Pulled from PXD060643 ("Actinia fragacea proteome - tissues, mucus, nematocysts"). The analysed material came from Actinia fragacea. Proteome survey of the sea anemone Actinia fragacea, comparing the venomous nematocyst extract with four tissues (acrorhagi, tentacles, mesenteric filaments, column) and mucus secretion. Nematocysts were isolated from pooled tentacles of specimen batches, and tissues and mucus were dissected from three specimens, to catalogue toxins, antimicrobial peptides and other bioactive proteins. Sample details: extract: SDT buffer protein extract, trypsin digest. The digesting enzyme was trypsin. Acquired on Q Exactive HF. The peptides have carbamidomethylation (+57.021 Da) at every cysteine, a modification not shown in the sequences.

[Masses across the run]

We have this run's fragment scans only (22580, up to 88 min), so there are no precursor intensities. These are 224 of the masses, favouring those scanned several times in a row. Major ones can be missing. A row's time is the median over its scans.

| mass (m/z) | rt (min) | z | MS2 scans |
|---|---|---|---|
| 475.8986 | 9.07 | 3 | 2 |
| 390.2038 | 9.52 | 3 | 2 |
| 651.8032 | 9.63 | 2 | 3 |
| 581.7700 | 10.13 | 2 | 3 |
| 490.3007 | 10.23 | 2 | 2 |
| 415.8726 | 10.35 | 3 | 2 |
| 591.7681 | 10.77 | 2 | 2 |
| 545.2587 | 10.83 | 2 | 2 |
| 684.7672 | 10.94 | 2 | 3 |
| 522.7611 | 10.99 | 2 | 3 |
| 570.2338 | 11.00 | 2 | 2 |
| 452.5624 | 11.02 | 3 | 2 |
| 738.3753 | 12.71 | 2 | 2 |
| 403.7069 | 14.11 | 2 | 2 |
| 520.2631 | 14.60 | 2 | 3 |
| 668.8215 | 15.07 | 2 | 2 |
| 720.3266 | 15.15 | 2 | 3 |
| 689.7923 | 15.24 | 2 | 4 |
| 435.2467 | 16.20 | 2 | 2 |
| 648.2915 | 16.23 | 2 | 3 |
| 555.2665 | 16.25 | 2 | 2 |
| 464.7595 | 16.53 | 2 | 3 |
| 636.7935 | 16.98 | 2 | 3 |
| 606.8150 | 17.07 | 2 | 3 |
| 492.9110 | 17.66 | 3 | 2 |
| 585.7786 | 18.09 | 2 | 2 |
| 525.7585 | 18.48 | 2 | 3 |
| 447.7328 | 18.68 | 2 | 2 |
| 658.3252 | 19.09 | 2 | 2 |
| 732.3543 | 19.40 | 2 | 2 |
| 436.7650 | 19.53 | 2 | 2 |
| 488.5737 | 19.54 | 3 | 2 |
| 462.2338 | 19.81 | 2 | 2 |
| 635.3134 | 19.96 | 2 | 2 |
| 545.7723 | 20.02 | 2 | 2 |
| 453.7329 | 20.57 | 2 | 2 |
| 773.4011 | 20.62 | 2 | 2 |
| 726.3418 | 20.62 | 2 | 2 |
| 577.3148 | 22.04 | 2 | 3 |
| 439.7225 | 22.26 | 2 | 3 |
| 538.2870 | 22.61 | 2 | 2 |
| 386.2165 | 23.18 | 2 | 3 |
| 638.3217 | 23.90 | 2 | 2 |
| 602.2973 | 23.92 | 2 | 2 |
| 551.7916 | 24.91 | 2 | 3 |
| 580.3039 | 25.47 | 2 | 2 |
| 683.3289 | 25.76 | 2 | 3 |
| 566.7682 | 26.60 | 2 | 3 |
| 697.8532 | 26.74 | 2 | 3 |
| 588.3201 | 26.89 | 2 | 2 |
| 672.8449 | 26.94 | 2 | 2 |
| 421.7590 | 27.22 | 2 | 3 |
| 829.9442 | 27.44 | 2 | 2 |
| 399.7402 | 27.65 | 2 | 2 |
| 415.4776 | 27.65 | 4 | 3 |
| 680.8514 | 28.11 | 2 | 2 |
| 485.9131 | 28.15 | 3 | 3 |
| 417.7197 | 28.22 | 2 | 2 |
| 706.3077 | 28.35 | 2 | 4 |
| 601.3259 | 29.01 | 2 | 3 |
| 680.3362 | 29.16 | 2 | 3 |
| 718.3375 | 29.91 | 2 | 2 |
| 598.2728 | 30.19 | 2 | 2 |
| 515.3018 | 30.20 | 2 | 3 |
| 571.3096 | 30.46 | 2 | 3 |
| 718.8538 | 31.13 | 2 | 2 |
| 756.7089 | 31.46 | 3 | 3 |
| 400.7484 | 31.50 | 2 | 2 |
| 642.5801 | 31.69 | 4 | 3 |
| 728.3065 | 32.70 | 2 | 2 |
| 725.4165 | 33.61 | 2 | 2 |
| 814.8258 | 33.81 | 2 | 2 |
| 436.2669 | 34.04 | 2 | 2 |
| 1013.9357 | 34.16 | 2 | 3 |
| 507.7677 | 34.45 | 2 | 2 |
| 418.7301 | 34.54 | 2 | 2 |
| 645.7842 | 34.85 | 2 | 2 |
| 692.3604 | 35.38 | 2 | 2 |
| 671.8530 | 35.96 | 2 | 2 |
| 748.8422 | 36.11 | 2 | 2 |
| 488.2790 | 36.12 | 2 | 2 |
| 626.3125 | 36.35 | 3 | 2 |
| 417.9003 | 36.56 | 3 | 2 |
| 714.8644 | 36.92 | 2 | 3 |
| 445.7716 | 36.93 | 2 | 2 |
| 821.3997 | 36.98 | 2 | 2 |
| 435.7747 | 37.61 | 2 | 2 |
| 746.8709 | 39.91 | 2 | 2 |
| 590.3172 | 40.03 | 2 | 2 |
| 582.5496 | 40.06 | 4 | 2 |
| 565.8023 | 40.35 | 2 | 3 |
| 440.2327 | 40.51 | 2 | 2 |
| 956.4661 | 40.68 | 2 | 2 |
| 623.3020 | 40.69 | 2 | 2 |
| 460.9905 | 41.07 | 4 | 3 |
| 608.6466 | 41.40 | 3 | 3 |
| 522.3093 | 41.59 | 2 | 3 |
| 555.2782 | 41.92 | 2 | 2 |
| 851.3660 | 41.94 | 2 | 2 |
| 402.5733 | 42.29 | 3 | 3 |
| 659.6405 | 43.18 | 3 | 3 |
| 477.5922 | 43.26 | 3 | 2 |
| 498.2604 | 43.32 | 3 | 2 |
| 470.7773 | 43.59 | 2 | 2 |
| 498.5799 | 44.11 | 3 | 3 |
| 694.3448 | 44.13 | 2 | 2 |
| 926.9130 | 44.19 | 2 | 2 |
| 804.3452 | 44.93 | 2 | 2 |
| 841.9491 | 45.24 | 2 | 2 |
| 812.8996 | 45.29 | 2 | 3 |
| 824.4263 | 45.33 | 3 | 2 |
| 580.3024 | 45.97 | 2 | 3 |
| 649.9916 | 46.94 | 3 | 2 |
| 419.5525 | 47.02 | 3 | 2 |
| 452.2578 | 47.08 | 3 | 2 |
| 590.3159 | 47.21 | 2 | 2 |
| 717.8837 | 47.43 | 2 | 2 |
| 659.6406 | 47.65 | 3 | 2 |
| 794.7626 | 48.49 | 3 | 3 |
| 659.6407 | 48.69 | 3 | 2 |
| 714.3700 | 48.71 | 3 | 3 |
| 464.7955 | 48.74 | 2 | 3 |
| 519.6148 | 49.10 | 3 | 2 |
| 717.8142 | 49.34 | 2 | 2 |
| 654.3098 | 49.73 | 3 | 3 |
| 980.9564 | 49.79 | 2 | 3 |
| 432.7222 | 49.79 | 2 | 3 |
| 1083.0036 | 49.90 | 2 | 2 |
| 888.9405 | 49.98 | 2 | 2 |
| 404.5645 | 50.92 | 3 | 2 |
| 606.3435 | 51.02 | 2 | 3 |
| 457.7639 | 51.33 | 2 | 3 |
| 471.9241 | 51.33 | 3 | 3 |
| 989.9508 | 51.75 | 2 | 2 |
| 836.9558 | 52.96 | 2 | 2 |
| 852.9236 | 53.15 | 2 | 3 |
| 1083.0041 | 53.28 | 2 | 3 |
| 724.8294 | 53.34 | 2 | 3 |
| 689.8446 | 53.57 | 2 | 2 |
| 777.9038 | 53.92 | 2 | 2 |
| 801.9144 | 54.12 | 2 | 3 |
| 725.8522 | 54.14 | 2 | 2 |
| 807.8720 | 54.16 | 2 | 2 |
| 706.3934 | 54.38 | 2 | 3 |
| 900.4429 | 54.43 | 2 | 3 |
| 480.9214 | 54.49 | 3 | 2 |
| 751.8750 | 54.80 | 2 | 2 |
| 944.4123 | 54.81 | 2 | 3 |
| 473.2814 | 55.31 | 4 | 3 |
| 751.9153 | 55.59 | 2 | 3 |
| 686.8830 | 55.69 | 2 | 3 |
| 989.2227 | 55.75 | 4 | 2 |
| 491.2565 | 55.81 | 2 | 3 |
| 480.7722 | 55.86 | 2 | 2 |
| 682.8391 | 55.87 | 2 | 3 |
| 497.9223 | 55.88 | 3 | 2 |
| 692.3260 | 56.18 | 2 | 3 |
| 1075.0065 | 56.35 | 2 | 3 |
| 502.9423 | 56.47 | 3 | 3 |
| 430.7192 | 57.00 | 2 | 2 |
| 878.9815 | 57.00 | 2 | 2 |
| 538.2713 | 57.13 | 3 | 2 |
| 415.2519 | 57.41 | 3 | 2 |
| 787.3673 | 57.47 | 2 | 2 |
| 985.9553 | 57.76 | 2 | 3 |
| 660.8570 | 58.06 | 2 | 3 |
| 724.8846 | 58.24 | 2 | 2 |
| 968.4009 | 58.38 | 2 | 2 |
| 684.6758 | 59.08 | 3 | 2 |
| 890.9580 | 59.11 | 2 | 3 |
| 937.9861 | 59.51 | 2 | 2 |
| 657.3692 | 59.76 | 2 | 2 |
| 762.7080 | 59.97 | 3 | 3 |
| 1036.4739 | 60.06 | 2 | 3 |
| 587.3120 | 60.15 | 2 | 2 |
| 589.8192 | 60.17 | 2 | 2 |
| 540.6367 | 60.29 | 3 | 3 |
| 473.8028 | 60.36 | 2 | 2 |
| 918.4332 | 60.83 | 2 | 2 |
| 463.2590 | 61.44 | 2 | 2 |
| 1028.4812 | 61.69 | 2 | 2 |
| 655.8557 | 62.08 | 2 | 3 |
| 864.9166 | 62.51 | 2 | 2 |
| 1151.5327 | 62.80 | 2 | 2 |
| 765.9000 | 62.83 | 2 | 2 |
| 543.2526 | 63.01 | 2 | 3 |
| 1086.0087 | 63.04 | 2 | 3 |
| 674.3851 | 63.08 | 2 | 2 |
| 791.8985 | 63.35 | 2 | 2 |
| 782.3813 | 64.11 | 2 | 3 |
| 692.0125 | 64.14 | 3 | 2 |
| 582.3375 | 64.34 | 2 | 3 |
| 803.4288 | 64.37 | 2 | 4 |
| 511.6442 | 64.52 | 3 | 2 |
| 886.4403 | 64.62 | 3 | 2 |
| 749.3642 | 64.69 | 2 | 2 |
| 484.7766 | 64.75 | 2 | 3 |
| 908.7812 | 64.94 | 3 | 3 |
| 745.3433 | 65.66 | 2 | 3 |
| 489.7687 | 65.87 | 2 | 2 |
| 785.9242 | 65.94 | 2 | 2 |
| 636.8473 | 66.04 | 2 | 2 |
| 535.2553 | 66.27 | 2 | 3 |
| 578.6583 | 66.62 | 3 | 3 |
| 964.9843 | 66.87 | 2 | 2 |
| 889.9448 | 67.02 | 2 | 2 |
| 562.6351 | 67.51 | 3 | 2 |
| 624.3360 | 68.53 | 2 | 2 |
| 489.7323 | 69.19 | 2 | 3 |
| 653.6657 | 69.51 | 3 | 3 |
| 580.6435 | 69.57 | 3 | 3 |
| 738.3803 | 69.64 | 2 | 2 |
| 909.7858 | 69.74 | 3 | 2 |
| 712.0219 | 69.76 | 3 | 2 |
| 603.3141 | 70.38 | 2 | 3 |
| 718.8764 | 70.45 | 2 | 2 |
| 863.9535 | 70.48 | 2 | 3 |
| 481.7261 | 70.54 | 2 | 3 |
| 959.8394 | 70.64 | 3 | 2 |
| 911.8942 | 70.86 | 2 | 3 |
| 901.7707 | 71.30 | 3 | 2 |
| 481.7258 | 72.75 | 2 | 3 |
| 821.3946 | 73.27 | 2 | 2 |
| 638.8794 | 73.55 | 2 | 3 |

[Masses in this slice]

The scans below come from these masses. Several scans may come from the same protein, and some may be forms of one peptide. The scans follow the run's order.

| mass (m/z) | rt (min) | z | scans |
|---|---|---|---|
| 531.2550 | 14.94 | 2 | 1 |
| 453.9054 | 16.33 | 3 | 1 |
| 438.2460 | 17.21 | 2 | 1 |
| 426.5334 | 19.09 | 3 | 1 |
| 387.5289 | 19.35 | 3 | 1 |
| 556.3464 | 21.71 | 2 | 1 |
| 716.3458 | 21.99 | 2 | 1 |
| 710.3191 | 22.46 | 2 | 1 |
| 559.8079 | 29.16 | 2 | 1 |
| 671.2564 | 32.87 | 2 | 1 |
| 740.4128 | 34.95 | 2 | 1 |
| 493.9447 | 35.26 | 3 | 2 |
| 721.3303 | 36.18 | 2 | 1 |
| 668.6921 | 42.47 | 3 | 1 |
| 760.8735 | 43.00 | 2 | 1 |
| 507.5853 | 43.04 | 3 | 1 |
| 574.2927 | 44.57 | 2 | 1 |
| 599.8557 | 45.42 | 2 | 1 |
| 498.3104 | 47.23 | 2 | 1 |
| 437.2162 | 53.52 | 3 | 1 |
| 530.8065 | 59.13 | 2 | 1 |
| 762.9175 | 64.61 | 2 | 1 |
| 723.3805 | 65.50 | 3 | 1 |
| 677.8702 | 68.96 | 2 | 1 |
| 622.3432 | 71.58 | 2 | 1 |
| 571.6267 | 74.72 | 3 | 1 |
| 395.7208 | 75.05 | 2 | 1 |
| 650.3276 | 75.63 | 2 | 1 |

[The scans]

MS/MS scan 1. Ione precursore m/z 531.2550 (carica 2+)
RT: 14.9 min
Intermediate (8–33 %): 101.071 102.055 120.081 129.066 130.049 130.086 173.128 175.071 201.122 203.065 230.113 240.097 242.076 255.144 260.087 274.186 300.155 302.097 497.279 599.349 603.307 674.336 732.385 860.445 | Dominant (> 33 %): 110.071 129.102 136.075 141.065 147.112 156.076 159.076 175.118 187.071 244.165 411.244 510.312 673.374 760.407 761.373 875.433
Call: GEDSYVHVR [very strong]
From: Cystatin-B-like (LOC116289937, A0A6P8HAV4, Actinia tenebrosa)
Labelled peaks:
m/z 102.055: immonium E
m/z 110.071: immonium H
m/z 136.075: immonium Y
m/z 159.076: a2
m/z 175.071: internal DS-CO
m/z 175.118: y1
m/z 187.071: b2
m/z 203.065: internal DS
m/z 274.186: y2
m/z 302.097: b3
m/z 411.244: y3
m/z 510.312: y4
m/z 673.374: y5
m/z 760.407: y6
m/z 875.433: y7

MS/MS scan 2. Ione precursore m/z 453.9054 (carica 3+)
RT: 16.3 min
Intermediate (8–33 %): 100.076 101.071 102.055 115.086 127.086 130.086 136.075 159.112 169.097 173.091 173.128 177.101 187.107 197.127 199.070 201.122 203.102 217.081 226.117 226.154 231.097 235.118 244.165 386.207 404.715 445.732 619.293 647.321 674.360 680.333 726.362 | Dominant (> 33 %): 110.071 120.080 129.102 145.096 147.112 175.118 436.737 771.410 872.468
Call: ATESVPKEELEK [strong]
From: GrpE protein homolog (LOC116305516, A0A6P8IZZ6, Actinia tenebrosa)
Labelled peaks:
m/z 102.055: immonium E
m/z 129.102: y1-H2O
m/z 130.086: y1-NH3
m/z 145.096: a2
m/z 147.112: y1
m/z 173.091: b2
m/z 436.737: y7^2
m/z 647.321: y5
m/z 726.362: internal PKEELE
m/z 872.468: y7

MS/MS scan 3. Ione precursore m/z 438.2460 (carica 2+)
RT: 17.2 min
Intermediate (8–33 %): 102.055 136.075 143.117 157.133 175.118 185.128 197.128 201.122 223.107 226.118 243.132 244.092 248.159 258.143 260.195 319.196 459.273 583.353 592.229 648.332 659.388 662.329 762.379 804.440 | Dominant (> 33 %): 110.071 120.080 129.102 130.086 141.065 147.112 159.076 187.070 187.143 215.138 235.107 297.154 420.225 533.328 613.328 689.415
Call: ADGVTLATK [very strong]
From: Probable caffeoyl-CoA O-methyltransferase 1 (LOC116287643, A0A6P8H3R2, Actinia tenebrosa)
Labelled peaks:
m/z 129.102: y1-H2O
m/z 130.086: y1-NH3
m/z 147.112: y1
m/z 159.076: a2
m/z 187.070: b2
m/z 244.092: b3
m/z 248.159: y2
m/z 258.143: internal GVT
m/z 319.196: y3
m/z 533.328: y5
m/z 689.415: y7
m/z 804.440: y8

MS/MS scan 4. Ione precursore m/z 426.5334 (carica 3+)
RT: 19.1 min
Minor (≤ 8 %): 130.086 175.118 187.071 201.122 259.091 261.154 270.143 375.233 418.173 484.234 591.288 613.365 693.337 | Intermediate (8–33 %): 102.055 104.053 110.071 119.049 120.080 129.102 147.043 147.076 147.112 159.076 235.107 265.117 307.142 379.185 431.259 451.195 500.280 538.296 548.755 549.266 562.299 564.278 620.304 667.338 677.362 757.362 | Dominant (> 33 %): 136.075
Call: YEEVHALECK [very strong]
From: Nucleosome assembly protein 1-like 1 (LOC116308635, A0A6P8J4J7, Actinia tenebrosa)
Labelled peaks:
m/z 102.055: immonium E
m/z 110.071: immonium H
m/z 129.102: y1-H2O
m/z 130.086: y1-NH3
m/z 136.075: immonium Y
m/z 147.112: y1
m/z 259.091: internal EE
m/z 265.117: a2
m/z 307.142: y2
m/z 379.185: y6^2
m/z 418.173: y3-H2O
m/z 484.234: y8-H2O^2
m/z 548.755: y9-H2O^2
m/z 549.266: y4
m/z 620.304: y5
m/z 757.362: y6

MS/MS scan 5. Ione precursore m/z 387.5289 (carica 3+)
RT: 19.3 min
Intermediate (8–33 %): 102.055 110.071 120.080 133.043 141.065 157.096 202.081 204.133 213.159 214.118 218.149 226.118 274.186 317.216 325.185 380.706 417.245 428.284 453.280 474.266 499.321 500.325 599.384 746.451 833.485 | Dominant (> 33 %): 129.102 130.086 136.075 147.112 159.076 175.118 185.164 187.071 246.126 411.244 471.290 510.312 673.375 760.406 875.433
Against scan 1, this peptide measures about 99.07 Da heavier. Recurring here: scan 1's y1, y2, y3, y4, y5, y6 and y7.
Call: VGEDSYVHVR [very strong]
From: Cystatin-B-like (LOC116289937, A0A6P8HAV4, Actinia tenebrosa)
Labelled peaks:
m/z 102.055: immonium E
m/z 110.071: immonium H
m/z 129.102: a2
m/z 136.075: immonium Y
m/z 157.096: b2
m/z 159.076: internal GE-CO
m/z 175.118: y1
m/z 187.071: internal GE
m/z 274.186: y2
m/z 380.706: y6^2
m/z 411.244: y3
m/z 510.312: y4
m/z 673.375: y5
m/z 760.406: y6
m/z 875.433: y7

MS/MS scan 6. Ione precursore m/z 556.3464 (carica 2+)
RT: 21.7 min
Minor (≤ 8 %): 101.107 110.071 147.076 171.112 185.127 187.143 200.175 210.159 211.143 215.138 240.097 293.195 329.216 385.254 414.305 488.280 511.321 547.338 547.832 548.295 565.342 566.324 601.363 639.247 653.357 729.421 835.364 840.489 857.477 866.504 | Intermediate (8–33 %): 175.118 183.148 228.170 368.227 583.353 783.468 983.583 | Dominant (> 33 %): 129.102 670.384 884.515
Call: KVTLSPTPVR(+14.02) [very weak]
From: Ganglioside GM2 activator-like (LOC116307943, A0A6P8J8N3, Actinia tenebrosa), if the peptide is right
Labelled peaks:
m/z 101.107: a1
m/z 187.143: internal TL-CO
m/z 200.175: a2
m/z 210.159: b2-H2O
m/z 211.143: b2-NH3
m/z 215.138: internal TL
m/z 228.170: b2
m/z 329.216: b3
m/z 368.227: y3-NH3
m/z 385.254: y3
m/z 511.321: b5-H2O
m/z 547.338: precursor-H2O^2
m/z 547.832: precursor-NH3^2
m/z 565.342: y5-H2O
m/z 566.324: y5-NH3
m/z 583.353: y5
m/z 653.357: y6-NH3
m/z 670.384: y6
m/z 783.468: y7
m/z 866.504: y8-H2O
m/z 884.515: y8
m/z 983.583: y9

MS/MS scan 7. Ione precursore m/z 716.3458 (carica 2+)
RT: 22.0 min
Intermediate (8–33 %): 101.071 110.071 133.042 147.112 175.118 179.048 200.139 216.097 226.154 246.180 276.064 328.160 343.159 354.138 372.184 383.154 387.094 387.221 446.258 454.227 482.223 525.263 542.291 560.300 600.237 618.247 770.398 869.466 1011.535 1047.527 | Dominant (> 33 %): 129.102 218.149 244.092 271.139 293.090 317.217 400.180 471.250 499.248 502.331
Call: SSAKPEIGVAAQNC [strong]
From: Triosephosphate isomerase (LOC116304410, A0A6P8IS64, Actinia tenebrosa)
Labelled peaks:
m/z 101.071: immonium Q
m/z 133.042: immonium C(cam)
m/z 179.048: y1
m/z 276.064: y2-NH3
m/z 293.090: y2
m/z 454.227: b5-NH3
m/z 471.250: b5
m/z 770.398: b8
m/z 869.466: b9
m/z 1011.535: b11

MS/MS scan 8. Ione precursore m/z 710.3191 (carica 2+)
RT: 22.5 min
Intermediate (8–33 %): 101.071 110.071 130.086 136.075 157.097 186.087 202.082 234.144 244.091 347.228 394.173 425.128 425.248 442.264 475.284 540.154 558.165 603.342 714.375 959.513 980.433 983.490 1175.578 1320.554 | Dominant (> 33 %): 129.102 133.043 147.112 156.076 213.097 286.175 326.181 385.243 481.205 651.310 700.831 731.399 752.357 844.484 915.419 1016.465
Call: VGSCTYTGLSCSK [very strong]
From: Ganglioside GM2 activator-like (LOC116307943, A0A6P8J8N3, Actinia tenebrosa)
Labelled peaks:
m/z 129.102: a2
m/z 130.086: y1-NH3
m/z 133.043: immonium C(cam)
m/z 136.075: immonium Y
m/z 147.112: y1
m/z 157.097: b2
m/z 234.144: y2
m/z 394.173: y3
m/z 481.205: y4
m/z 651.310: y6
m/z 752.357: y7
m/z 915.419: y8
m/z 1016.465: y9
m/z 1320.554: y12

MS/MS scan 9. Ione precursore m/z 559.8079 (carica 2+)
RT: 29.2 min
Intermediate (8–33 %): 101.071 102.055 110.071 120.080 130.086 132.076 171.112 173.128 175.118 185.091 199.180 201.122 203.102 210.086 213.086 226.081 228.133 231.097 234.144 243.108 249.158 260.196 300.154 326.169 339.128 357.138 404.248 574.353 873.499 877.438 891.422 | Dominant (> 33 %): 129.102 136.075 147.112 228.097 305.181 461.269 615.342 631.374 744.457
Call: GSTELGIGVASK [very strong]
From: Uncharacterized protein LOC116296441 (LOC116296441, A0A6P8HYA7, Actinia tenebrosa)
Labelled peaks:
m/z 102.055: immonium E
m/z 129.102: y1-H2O
m/z 130.086: y1-NH3
m/z 147.112: y1
m/z 171.112: internal LG
m/z 203.102: internal TE-CO
m/z 213.086: internal TE-H2O
m/z 228.097: b3-H2O
m/z 228.133: internal GIG
m/z 231.097: internal TE
m/z 234.144: y2
m/z 300.154: internal ELG
m/z 305.181: y3
m/z 357.138: b4-H2O
m/z 404.248: y4
m/z 461.269: y5
m/z 574.353: y6
m/z 631.374: y7
m/z 744.457: y8
m/z 873.499: y9

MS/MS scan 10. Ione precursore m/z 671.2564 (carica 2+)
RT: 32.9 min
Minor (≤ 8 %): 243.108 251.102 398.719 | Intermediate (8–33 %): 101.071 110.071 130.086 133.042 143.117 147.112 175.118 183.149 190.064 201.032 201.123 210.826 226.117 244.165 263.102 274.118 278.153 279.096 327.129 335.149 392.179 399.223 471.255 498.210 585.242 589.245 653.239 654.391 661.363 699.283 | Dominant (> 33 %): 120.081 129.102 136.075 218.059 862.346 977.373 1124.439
Call: GCFDYNSYCR [very strong]
From: Uncharacterized protein LOC116296441 (LOC116296441, A0A6P8HYA7, Actinia tenebrosa)
Labelled peaks:
m/z 120.081: immonium F
m/z 133.042: immonium C(cam)
m/z 136.075: immonium Y
m/z 175.118: y1
m/z 190.064: a2
m/z 218.059: b2
m/z 251.102: internal SY
m/z 263.102: internal FD
m/z 279.096: internal DY
m/z 335.149: y2
m/z 498.210: y3
m/z 585.242: y4
m/z 699.283: y5
m/z 862.346: y6
m/z 977.373: y7
m/z 1124.439: y8

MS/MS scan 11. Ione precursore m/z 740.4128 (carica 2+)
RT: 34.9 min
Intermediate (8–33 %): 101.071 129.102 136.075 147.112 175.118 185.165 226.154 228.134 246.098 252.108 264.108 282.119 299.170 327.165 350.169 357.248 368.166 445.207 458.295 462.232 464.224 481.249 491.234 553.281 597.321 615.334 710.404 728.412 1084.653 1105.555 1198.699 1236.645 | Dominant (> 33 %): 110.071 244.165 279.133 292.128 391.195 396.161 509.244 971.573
Call: GSHNLPTTTITLPK [very strong]
From: Ganglioside GM2 activator-like (LOC116307943, A0A6P8J8N3, Actinia tenebrosa)
Labelled peaks:
m/z 110.071: immonium H
m/z 129.102: y1-H2O
m/z 147.112: y1
m/z 226.154: y2-H2O
m/z 228.134: internal NL
m/z 244.165: y2
m/z 252.108: internal HN
m/z 264.108: b3-H2O
m/z 282.119: b3
m/z 357.248: y3
m/z 368.166: a4
m/z 396.161: b4
m/z 458.295: y4
m/z 481.249: a5
m/z 491.234: b5-H2O
m/z 509.244: b5
m/z 553.281: b11-H2O^2
m/z 615.334: internal PTTTIT
m/z 971.573: y9
m/z 1084.653: y10
m/z 1105.555: b11-H2O
m/z 1198.699: y11
m/z 1236.645: b12

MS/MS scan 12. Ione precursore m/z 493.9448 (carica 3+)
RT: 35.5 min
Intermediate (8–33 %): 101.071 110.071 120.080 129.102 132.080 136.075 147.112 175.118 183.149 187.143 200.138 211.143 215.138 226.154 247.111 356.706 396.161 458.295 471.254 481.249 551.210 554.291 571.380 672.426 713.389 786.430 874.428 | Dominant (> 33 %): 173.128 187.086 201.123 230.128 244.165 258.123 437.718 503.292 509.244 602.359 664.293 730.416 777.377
The same neutral mass as scan 11, in a different charge state. Shared peaks include scan 11's b4, b5, y1, y2 and y4.
Call: GSHNLPTTTITLPK [very strong]
From: Ganglioside GM2 activator-like (LOC116307943, A0A6P8J8N3, Actinia tenebrosa)
Labelled peaks:
m/z 110.071: immonium H
m/z 129.102: y1-H2O
m/z 147.112: y1
m/z 226.154: y2-H2O
m/z 244.165: y2
m/z 396.161: b4
m/z 458.295: y4
m/z 481.249: a5
m/z 509.244: b5
m/z 571.380: y5
m/z 672.426: y6

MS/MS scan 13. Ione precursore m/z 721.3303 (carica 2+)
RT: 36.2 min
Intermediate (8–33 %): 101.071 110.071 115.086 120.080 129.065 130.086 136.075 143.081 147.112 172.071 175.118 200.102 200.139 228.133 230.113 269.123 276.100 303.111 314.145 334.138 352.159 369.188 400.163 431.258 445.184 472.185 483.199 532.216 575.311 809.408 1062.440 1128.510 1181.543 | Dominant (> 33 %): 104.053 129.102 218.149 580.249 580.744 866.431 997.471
Call: AAGNMMGSFGSNVAK [very strong]
From: Uncharacterized protein LOC116296441 (LOC116296441, A0A6P8HYA7, Actinia tenebrosa)
Labelled peaks:
m/z 101.071: internal AG-CO
m/z 104.053: immonium M
m/z 115.086: a2
m/z 120.080: immonium F
m/z 129.065: internal AG
m/z 129.102: y1-H2O
m/z 130.086: y1-NH3
m/z 143.081: b2
m/z 147.112: y1
m/z 172.071: internal GN
m/z 200.102: b3
m/z 200.139: y2-H2O
m/z 218.149: y2
m/z 276.100: internal MGS
m/z 303.111: internal GNM
m/z 314.145: b4
m/z 431.258: y4
m/z 445.184: b5
m/z 575.311: y6
m/z 809.408: y8
m/z 866.431: y9
m/z 997.471: y10
m/z 1128.510: y11

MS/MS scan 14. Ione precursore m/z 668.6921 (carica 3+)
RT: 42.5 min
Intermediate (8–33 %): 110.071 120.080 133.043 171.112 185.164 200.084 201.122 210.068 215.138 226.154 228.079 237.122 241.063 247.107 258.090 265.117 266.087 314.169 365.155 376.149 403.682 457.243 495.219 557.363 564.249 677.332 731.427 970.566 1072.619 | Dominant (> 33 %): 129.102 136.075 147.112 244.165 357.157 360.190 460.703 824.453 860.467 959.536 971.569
Against scan 11, the neutral mass is about 524.24 Da heavier. Recurring here: that scan's y1, y2 and y9.
Call: CPVPAGSHNLPTTTITLPK [strong]
From: Ganglioside GM2 activator-like (LOC116307943, A0A6P8J8N3, Actinia tenebrosa)
Labelled peaks:
m/z 110.071: immonium H
m/z 129.102: y1-H2O
m/z 133.043: a1
m/z 147.112: y1
m/z 215.138: internal TI
m/z 226.154: y2-H2O
m/z 244.165: y2
m/z 258.090: b2
m/z 357.157: b3
m/z 403.682: b8^2
m/z 460.703: b9^2
m/z 564.249: internal PAGSHN
m/z 824.453: y16^2
m/z 971.569: y9

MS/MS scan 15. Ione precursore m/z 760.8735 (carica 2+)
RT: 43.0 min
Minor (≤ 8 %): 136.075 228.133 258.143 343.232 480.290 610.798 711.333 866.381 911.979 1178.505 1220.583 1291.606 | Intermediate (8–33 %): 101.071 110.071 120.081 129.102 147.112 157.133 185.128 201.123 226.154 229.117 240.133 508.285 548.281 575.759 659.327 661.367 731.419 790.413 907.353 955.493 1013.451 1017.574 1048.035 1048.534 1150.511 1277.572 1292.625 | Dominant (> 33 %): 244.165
Call: VTGIHFDFTSGDPK [very strong]
From: Plasminogen activator inhibitor 1 RNA-binding protein-like isoform X1 (LOC116301688, A0A6P8IIE3, Actinia tenebrosa)
Labelled peaks:
m/z 110.071: immonium H
m/z 120.081: immonium F
m/z 129.102: y1-H2O
m/z 147.112: y1
m/z 201.123: b2
m/z 226.154: y2-H2O
m/z 240.133: b3-H2O
m/z 244.165: y2
m/z 258.143: b3
m/z 480.290: a5
m/z 508.285: b5
m/z 575.759: y10^2
m/z 711.333: y13^2
m/z 866.381: y8
m/z 1013.451: y9
m/z 1150.511: y10
m/z 1277.572: b12

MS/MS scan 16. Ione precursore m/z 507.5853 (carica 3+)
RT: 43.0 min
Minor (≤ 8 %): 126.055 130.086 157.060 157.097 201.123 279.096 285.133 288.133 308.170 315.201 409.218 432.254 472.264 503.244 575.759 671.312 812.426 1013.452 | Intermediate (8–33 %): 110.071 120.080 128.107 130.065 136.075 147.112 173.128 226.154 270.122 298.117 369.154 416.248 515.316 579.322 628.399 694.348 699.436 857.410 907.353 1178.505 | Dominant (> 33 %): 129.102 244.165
The same neutral mass as scan 15, at another charge and at about the same time. The peaks in common include that scan's b2, y1, y2, y9 and y10^2.
Call: VTGIHFDFTSGDPK [strong]
From: Plasminogen activator inhibitor 1 RNA-binding protein-like isoform X1 (LOC116301688, A0A6P8IIE3, Actinia tenebrosa)
Labelled peaks:
m/z 110.071: immonium H
m/z 120.080: immonium F
m/z 129.102: y1-H2O
m/z 130.086: y1-NH3
m/z 147.112: y1
m/z 173.128: a2
m/z 201.123: b2
m/z 226.154: y2-H2O
m/z 244.165: y2
m/z 308.170: internal GIH
m/z 409.218: internal TGIH
m/z 503.244: y5
m/z 575.759: y10^2
m/z 1013.452: y9

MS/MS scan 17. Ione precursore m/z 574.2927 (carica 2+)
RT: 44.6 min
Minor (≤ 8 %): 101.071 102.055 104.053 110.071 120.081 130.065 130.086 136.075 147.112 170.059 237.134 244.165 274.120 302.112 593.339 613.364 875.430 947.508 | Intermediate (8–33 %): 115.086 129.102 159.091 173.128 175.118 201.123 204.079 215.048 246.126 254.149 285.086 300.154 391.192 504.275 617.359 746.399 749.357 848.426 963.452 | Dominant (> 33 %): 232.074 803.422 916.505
Call: ACIGELLSER [very strong]
From: Triosephosphate isomerase (LOC116304410, A0A6P8IS64, Actinia tenebrosa)
Labelled peaks:
m/z 102.055: immonium E
m/z 173.128: internal LS-CO
m/z 175.118: y1
m/z 201.123: internal LS
m/z 204.079: a2
m/z 232.074: b2
m/z 246.126: internal CI-CO
m/z 274.120: internal CI
m/z 300.154: internal IGE
m/z 391.192: y3
m/z 504.275: y4
m/z 617.359: y5
m/z 746.399: y6
m/z 803.422: y7
m/z 916.505: y8

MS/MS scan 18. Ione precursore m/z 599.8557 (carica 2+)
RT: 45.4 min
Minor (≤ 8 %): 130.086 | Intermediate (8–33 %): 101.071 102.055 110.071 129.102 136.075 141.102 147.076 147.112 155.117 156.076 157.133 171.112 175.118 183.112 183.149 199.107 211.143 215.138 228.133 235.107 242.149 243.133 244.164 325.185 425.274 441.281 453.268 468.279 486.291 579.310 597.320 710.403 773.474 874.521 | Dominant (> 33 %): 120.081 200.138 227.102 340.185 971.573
Relative to scan 11, this peptide measures about 281.11 Da lighter. The peaks in common include that scan's y1, y2 and y9. Moved by the same mass: scan 11's b5 to 228.133 (b2 here).
Call: NLPTTTITLPK [very strong]
From: Ganglioside GM2 activator-like (LOC116307943, A0A6P8J8N3, Actinia tenebrosa)
Labelled peaks:
m/z 129.102: y1-H2O
m/z 130.086: y1-NH3
m/z 147.112: y1
m/z 200.138: a2
m/z 228.133: b2
m/z 244.164: y2
m/z 325.185: b3
m/z 425.274: internal ITLP
m/z 486.291: y9^2
m/z 773.474: y7
m/z 874.521: y8
m/z 971.573: y9

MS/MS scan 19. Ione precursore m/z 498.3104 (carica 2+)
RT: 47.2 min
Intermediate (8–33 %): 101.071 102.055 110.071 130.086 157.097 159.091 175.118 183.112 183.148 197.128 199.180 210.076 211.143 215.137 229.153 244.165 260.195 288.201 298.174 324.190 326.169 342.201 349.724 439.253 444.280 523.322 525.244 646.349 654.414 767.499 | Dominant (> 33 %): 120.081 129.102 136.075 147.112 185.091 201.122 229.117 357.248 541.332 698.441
Call: EVLIPSPLK [very strong]
From: Dynein heavy chain 6, axonemal-like (LOC116298823, A0A6P8I5N4, Actinia tenebrosa)
Labelled peaks:
m/z 102.055: a1
m/z 129.102: y1-H2O
m/z 130.086: y1-NH3
m/z 147.112: y1
m/z 201.122: a2
m/z 229.117: b2
m/z 260.195: y2
m/z 298.174: internal IPS
m/z 324.190: b3-H2O
m/z 342.201: b3
m/z 357.248: y3
m/z 444.280: y4
m/z 523.322: y5-H2O
m/z 541.332: y5
m/z 654.414: y6
m/z 767.499: y7

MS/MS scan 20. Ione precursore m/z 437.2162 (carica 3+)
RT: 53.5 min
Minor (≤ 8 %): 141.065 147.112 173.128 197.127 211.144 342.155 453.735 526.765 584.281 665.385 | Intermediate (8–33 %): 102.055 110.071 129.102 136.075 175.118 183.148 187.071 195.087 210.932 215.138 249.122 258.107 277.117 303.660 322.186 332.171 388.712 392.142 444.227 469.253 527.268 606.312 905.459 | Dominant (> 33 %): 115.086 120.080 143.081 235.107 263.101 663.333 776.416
Call: AADFEIGHFFR [very strong]
From: Nucleosome assembly protein 1-like 1 (LOC116308635, A0A6P8J4J7, Actinia tenebrosa)
Labelled peaks:
m/z 102.055: immonium E
m/z 110.071: immonium H
m/z 115.086: a2
m/z 120.080: immonium F
m/z 143.081: b2
m/z 175.118: y1
m/z 187.071: internal AD
m/z 195.087: internal GH
m/z 235.107: internal DF-CO
m/z 249.122: internal FE-CO
m/z 258.107: b3
m/z 263.101: internal DF
m/z 277.117: internal FE
m/z 303.660: y4^2
m/z 322.186: y2
m/z 332.171: y5^2
m/z 342.155: internal GHF
m/z 388.712: y6^2
m/z 392.142: internal DFE
m/z 444.227: y7-H2O^2
m/z 469.253: y3
m/z 526.765: y8^2
m/z 527.268: y8^2 M+1
m/z 584.281: y9^2
m/z 606.312: y4
m/z 663.333: y5
m/z 776.416: y6
m/z 905.459: y7

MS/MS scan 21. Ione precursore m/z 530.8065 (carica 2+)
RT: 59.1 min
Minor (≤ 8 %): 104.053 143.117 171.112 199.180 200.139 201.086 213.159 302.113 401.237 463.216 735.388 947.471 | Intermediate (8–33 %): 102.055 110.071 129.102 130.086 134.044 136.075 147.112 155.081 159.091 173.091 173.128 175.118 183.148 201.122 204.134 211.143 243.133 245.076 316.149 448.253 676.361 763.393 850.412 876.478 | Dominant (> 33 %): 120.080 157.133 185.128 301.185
Call: AILSDLFPGK [very strong]
From: Dynein heavy chain 6, axonemal-like (LOC116298823, A0A6P8I5N4, Actinia tenebrosa)
Labelled peaks:
m/z 120.080: immonium F
m/z 129.102: y1-H2O
m/z 130.086: y1-NH3
m/z 147.112: y1
m/z 155.081: internal PG
m/z 157.133: a2
m/z 173.128: internal LS-CO
m/z 185.128: b2
m/z 201.122: internal LS
m/z 204.134: y2
m/z 301.185: y3
m/z 316.149: internal LSD
m/z 448.253: y4
m/z 463.216: internal SDLF
m/z 676.361: y6
m/z 763.393: y7
m/z 876.478: y8

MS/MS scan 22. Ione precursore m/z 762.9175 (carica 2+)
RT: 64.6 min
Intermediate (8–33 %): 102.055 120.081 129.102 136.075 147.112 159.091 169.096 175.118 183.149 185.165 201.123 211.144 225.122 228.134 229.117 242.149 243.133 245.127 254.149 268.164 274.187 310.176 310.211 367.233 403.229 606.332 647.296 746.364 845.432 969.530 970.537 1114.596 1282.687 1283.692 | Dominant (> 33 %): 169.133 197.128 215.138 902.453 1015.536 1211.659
Call: EIAPVLGVVEDEVR [very strong]
From: Nicotinate phosphoribosyltransferase (LOC116290418, A0A6P8HA28, Actinia tenebrosa)
Labelled peaks:
m/z 102.055: a1
m/z 169.096: internal AP
m/z 169.133: internal PV-CO
m/z 175.118: y1
m/z 197.128: internal PV
m/z 201.123: internal VE-CO
m/z 215.138: a2
m/z 225.122: b2-H2O
m/z 229.117: internal VE
m/z 243.133: b2
m/z 268.164: internal APV
m/z 274.187: y2
m/z 310.211: internal PVL
m/z 367.233: internal PVLG
m/z 403.229: y3
m/z 606.332: y11^2
m/z 647.296: y5
m/z 746.364: y6
m/z 845.432: y7
m/z 902.453: y8
m/z 1015.536: y9
m/z 1114.596: y10
m/z 1211.659: y11
m/z 1282.687: y12
m/z 1283.692: y12 M+1

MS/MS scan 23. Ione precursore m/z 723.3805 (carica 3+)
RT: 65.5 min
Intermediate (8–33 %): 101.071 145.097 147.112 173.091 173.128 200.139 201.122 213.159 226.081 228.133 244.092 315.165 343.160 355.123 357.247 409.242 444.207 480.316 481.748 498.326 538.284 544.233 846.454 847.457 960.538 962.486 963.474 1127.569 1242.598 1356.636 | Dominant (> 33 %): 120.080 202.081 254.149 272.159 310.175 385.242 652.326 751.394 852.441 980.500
Call: TTVLLGNINDFQTVNEVYK [moderate]
Labelled peaks:
m/z 101.071: immonium Q
m/z 120.080: immonium F
m/z 147.112: y1
m/z 173.128: internal TV-CO
m/z 200.139: internal NI-CO
m/z 201.122: internal TV
m/z 213.159: internal VL
m/z 226.081: internal NE-H2O
m/z 228.133: internal NI
m/z 244.092: internal NE
m/z 310.175: y2
m/z 315.165: internal TVN
m/z 343.160: internal IND
m/z 409.242: y3
m/z 444.207: internal TVNE
m/z 481.748: y8-H2O^2
m/z 538.284: y4
m/z 652.326: y5
m/z 751.394: y6
m/z 852.441: y7
m/z 962.486: y8-H2O
m/z 963.474: y8-NH3
m/z 980.500: y8
m/z 1127.569: y9
m/z 1242.598: y10
m/z 1356.636: y11

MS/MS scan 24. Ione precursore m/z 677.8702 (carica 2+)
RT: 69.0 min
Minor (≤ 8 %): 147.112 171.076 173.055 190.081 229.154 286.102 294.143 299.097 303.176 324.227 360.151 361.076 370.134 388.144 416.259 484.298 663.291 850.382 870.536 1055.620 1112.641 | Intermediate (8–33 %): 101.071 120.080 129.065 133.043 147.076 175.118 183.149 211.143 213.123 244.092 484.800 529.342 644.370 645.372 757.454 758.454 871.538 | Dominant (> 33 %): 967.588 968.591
Call: GADGSPLLDLLQR [very strong]
From: Nicotinate phosphoribosyltransferase (LOC116290418, A0A6P8HA28, Actinia tenebrosa)
Labelled peaks:
m/z 101.071: a2
m/z 129.065: b2
m/z 175.118: y1
m/z 244.092: b3
m/z 303.176: y2
m/z 324.227: internal PLL
m/z 360.151: a5
m/z 370.134: b5-H2O
m/z 388.144: b5
m/z 416.259: y3
m/z 484.298: y8^2
m/z 529.342: y4
m/z 644.370: y5
m/z 757.454: y6
m/z 870.536: y7
m/z 967.588: y8

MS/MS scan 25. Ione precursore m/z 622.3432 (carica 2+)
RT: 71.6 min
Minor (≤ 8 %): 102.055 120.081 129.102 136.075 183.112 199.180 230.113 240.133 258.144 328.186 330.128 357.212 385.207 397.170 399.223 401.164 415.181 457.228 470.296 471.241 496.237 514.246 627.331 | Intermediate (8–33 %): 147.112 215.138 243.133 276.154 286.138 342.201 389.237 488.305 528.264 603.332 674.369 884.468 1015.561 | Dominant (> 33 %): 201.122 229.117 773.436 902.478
Call: DLLEVADVLEK [very strong]
From: GrpE protein homolog (LOC116305516, A0A6P8IZZ6, Actinia tenebrosa)
Labelled peaks:
m/z 102.055: immonium E
m/z 129.102: y1-H2O
m/z 147.112: y1
m/z 201.122: a2
m/z 215.138: internal LE-CO
m/z 229.117: b2
m/z 243.133: internal LE
m/z 258.144: y2-H2O
m/z 276.154: y2
m/z 286.138: internal VAD
m/z 328.186: internal DVL
m/z 342.201: b3
m/z 385.207: internal VADV
m/z 389.237: y3
m/z 399.223: internal ADVL
m/z 415.181: internal EVAD
m/z 457.228: internal DVLE
m/z 470.296: y4-H2O
m/z 471.241: b4
m/z 488.305: y4
m/z 603.332: y5
m/z 674.369: y6
m/z 773.436: y7
m/z 884.468: y8-H2O
m/z 902.478: y8
m/z 1015.561: y9

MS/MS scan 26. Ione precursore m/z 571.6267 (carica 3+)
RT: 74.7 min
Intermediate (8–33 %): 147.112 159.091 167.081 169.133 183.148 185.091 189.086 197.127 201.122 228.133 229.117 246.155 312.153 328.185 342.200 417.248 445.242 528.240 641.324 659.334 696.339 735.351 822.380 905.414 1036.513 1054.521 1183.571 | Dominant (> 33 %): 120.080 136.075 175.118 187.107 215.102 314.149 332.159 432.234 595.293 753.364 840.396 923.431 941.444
Call: VDLPSFLTSGTYWAR [very strong]
From: Ganglioside GM2 activator-like (LOC116307943, A0A6P8J8N3, Actinia tenebrosa)
Labelled peaks:
m/z 120.080: immonium F
m/z 136.075: immonium Y
m/z 159.091: immonium W
m/z 167.081: internal PS-H2O
m/z 175.118: y1
m/z 185.091: internal PS
m/z 187.107: a2
m/z 189.086: internal TS
m/z 201.122: internal DL-CO
m/z 215.102: b2
m/z 229.117: internal DL
m/z 246.155: y2
m/z 314.149: internal PSF-H2O
m/z 328.185: b3
m/z 332.159: internal PSF
m/z 432.234: y3
m/z 445.242: internal LPSF
m/z 595.293: y4
m/z 641.324: b6-H2O
m/z 659.334: b6
m/z 696.339: y5
m/z 735.351: y6-H2O
m/z 753.364: y6
m/z 822.380: y7-H2O
m/z 840.396: y7
m/z 923.431: y8-H2O
m/z 941.444: y8
m/z 1036.513: y9-H2O
m/z 1054.521: y9

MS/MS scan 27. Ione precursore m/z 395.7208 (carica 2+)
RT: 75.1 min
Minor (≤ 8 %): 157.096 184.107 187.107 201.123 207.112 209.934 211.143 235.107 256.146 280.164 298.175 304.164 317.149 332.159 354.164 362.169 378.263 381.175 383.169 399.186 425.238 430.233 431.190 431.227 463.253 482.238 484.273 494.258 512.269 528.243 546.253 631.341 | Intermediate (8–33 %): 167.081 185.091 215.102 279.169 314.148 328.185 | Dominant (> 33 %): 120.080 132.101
Call: VDLPSFL [strong]
From: Ganglioside GM2 activator-like (LOC116307943, A0A6P8J8N3, Actinia tenebrosa)
Labelled peaks:
m/z 120.080: immonium F
m/z 132.101: y1
m/z 157.096: internal PS-CO
m/z 167.081: internal PS-H2O
m/z 185.091: internal PS
m/z 187.107: a2
m/z 207.112: internal SF-CO
m/z 211.143: internal LP
m/z 215.102: b2
m/z 235.107: internal SF
m/z 279.169: y2
m/z 280.164: internal LPS-H2O
m/z 298.175: internal LPS
m/z 314.148: internal PSF-H2O
m/z 328.185: b3
m/z 332.159: internal PSF
m/z 425.238: b4
m/z 463.253: y4
m/z 484.273: a5
m/z 494.258: b5-H2O
m/z 512.269: b5

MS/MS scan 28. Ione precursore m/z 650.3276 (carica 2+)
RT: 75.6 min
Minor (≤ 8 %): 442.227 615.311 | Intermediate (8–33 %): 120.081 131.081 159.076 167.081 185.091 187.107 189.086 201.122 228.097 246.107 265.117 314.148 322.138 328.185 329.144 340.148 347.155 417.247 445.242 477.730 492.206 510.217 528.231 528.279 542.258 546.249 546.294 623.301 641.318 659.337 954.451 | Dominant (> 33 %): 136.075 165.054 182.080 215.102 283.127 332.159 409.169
Compared with scan 26, the neutral mass is about 413.22 Da lighter. Shared peaks include scan 26's b2, b3 and b6. Shifted by that mass: that scan's y4 to 182.080 (y1 here), y5 to 283.127 (y2 here), y6 to 340.148 (y3 here), y8 to 528.231 (y5 here).
Call: VDLPSFLTSGTY [very strong]
From: Ganglioside GM2 activator-like (LOC116307943, A0A6P8J8N3, Actinia tenebrosa)
Labelled peaks:
m/z 120.081: immonium F
m/z 131.081: internal GT-CO
m/z 136.075: immonium Y
m/z 159.076: internal GT
m/z 167.081: internal PS-H2O
m/z 182.080: y1
m/z 185.091: internal PS
m/z 187.107: a2
m/z 189.086: internal TS
m/z 215.102: b2
m/z 228.097: internal TSG-H2O
m/z 246.107: internal TSG
m/z 265.117: y2-H2O
m/z 283.127: y2
m/z 314.148: internal PSF-H2O
m/z 322.138: y3-H2O
m/z 328.185: b3
m/z 332.159: internal PSF
m/z 340.148: y3
m/z 347.155: internal TSGT
m/z 409.169: y4-H2O
m/z 445.242: internal LPSF
m/z 510.217: y5-H2O
m/z 528.231: y5
m/z 546.294: internal PSFLT
m/z 623.301: y6-H2O
m/z 659.337: b6
m/z 954.451: y9-H2O

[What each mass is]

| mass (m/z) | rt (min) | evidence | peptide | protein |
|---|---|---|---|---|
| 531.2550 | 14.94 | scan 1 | GEDSYVHVR | Cystatin-B-like (A0A6P8HAV4) |
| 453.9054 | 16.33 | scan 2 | ATESVPKEELEK | GrpE protein homolog (A0A6P8IZZ6) |
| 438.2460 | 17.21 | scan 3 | ADGVTLATK | Probable caffeoyl-CoA O-methyltransferase 1 (A0A6P8H3R2) |
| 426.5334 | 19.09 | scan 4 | YEEVHALECK | Nucleosome assembly protein 1-like 1 (A0A6P8J4J7) |
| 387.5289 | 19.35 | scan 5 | VGEDSYVHVR | Cystatin-B-like (A0A6P8HAV4) |
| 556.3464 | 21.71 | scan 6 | KVTLSPTPVR(+14.02) (only a guess) | Ganglioside GM2 activator-like (A0A6P8J8N3), if the peptide is right |
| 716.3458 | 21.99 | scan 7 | SSAKPEIGVAAQNC | Triosephosphate isomerase (A0A6P8IS64) |
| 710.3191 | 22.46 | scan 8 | VGSCTYTGLSCSK | Ganglioside GM2 activator-like (A0A6P8J8N3) |
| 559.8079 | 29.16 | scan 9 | GSTELGIGVASK | Uncharacterized protein LOC116296441 (A0A6P8HYA7) |
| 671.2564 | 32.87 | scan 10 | GCFDYNSYCR | Uncharacterized protein LOC116296441 (A0A6P8HYA7) |
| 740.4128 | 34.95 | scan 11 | GSHNLPTTTITLPK | Ganglioside GM2 activator-like (A0A6P8J8N3) |
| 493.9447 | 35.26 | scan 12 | GSHNLPTTTITLPK | Ganglioside GM2 activator-like (A0A6P8J8N3) |
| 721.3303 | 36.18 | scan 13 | AAGNMMGSFGSNVAK | Uncharacterized protein LOC116296441 (A0A6P8HYA7) |
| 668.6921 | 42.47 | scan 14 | CPVPAGSHNLPTTTITLPK | Ganglioside GM2 activator-like (A0A6P8J8N3) |
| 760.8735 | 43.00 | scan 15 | VTGIHFDFTSGDPK | Plasminogen activator inhibitor 1 RNA-binding protein-like isoform X1 (A0A6P8IIE3) |
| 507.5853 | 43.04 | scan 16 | VTGIHFDFTSGDPK | Plasminogen activator inhibitor 1 RNA-binding protein-like isoform X1 (A0A6P8IIE3) |
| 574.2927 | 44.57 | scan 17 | ACIGELLSER | Triosephosphate isomerase (A0A6P8IS64) |
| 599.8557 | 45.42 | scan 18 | NLPTTTITLPK | Ganglioside GM2 activator-like (A0A6P8J8N3) |
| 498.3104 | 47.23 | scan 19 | EVLIPSPLK | Dynein heavy chain 6, axonemal-like (A0A6P8I5N4) |
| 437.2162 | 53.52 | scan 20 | AADFEIGHFFR | Nucleosome assembly protein 1-like 1 (A0A6P8J4J7) |
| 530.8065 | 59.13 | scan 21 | AILSDLFPGK | Dynein heavy chain 6, axonemal-like (A0A6P8I5N4) |
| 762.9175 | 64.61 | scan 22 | EIAPVLGVVEDEVR | Nicotinate phosphoribosyltransferase (A0A6P8HA28) |
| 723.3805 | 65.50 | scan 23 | TTVLLGNINDFQTVNEVYK (uncertain) | - |
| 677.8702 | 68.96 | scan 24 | GADGSPLLDLLQR | Nicotinate phosphoribosyltransferase (A0A6P8HA28) |
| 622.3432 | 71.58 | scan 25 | DLLEVADVLEK | GrpE protein homolog (A0A6P8IZZ6) |
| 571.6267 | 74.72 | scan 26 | VDLPSFLTSGTYWAR | Ganglioside GM2 activator-like (A0A6P8J8N3) |
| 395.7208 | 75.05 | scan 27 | VDLPSFL | Ganglioside GM2 activator-like (A0A6P8J8N3) |
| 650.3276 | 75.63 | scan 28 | VDLPSFLTSGTY | Ganglioside GM2 activator-like (A0A6P8J8N3) |

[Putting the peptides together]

- Scans 1 and 5: 2 peptides of Cystatin-B-like (LOC116289937, A0A6P8HAV4, Actinia tenebrosa). These scans cover residues 59-68 of its 98 residues.
- Scans 2 and 25: 2 peptides of GrpE protein homolog (LOC116305516, A0A6P8IZZ6, Actinia tenebrosa). These scans cover residues 123-145 of its 230 residues.
- Scans 4 and 20: 2 peptides of Nucleosome assembly protein 1-like 1 (LOC116308635, A0A6P8J4J7, Actinia tenebrosa). These scans cover residues 83-92 and 345-355 of its 414 residues.
- Scans 7 and 17: 2 peptides of Triosephosphate isomerase (LOC116304410, A0A6P8IS64, Actinia tenebrosa). These scans cover residues 52-65 and 124-133 of its 247 residues.
- Scans 8, 11, 12, 14, 18, 26, 27 and 28: 7 peptides of Ganglioside GM2 activator-like (LOC116307943, A0A6P8J8N3, Actinia tenebrosa). These scans cover residues 94-106 and 117-150 of its 172 residues. Scan 6 may belong here too.
- Scans 9, 10 and 13: 3 peptides of Uncharacterized protein LOC116296441 (LOC116296441, A0A6P8HYA7, Actinia tenebrosa). These scans cover residues 542-553 and 569-593 of its 870 residues.
- Scans 19 and 21: 2 peptides of Dynein heavy chain 6, axonemal-like (LOC116298823, A0A6P8I5N4, Actinia tenebrosa). These scans cover residues 697-705 and 1715-1724 of its 3889 residues.
- Scans 22 and 24: 2 peptides of Nicotinate phosphoribosyltransferase (LOC116290418, A0A6P8HA28, Actinia tenebrosa). These scans cover residues 247-260 and 423-435 of its 539 residues.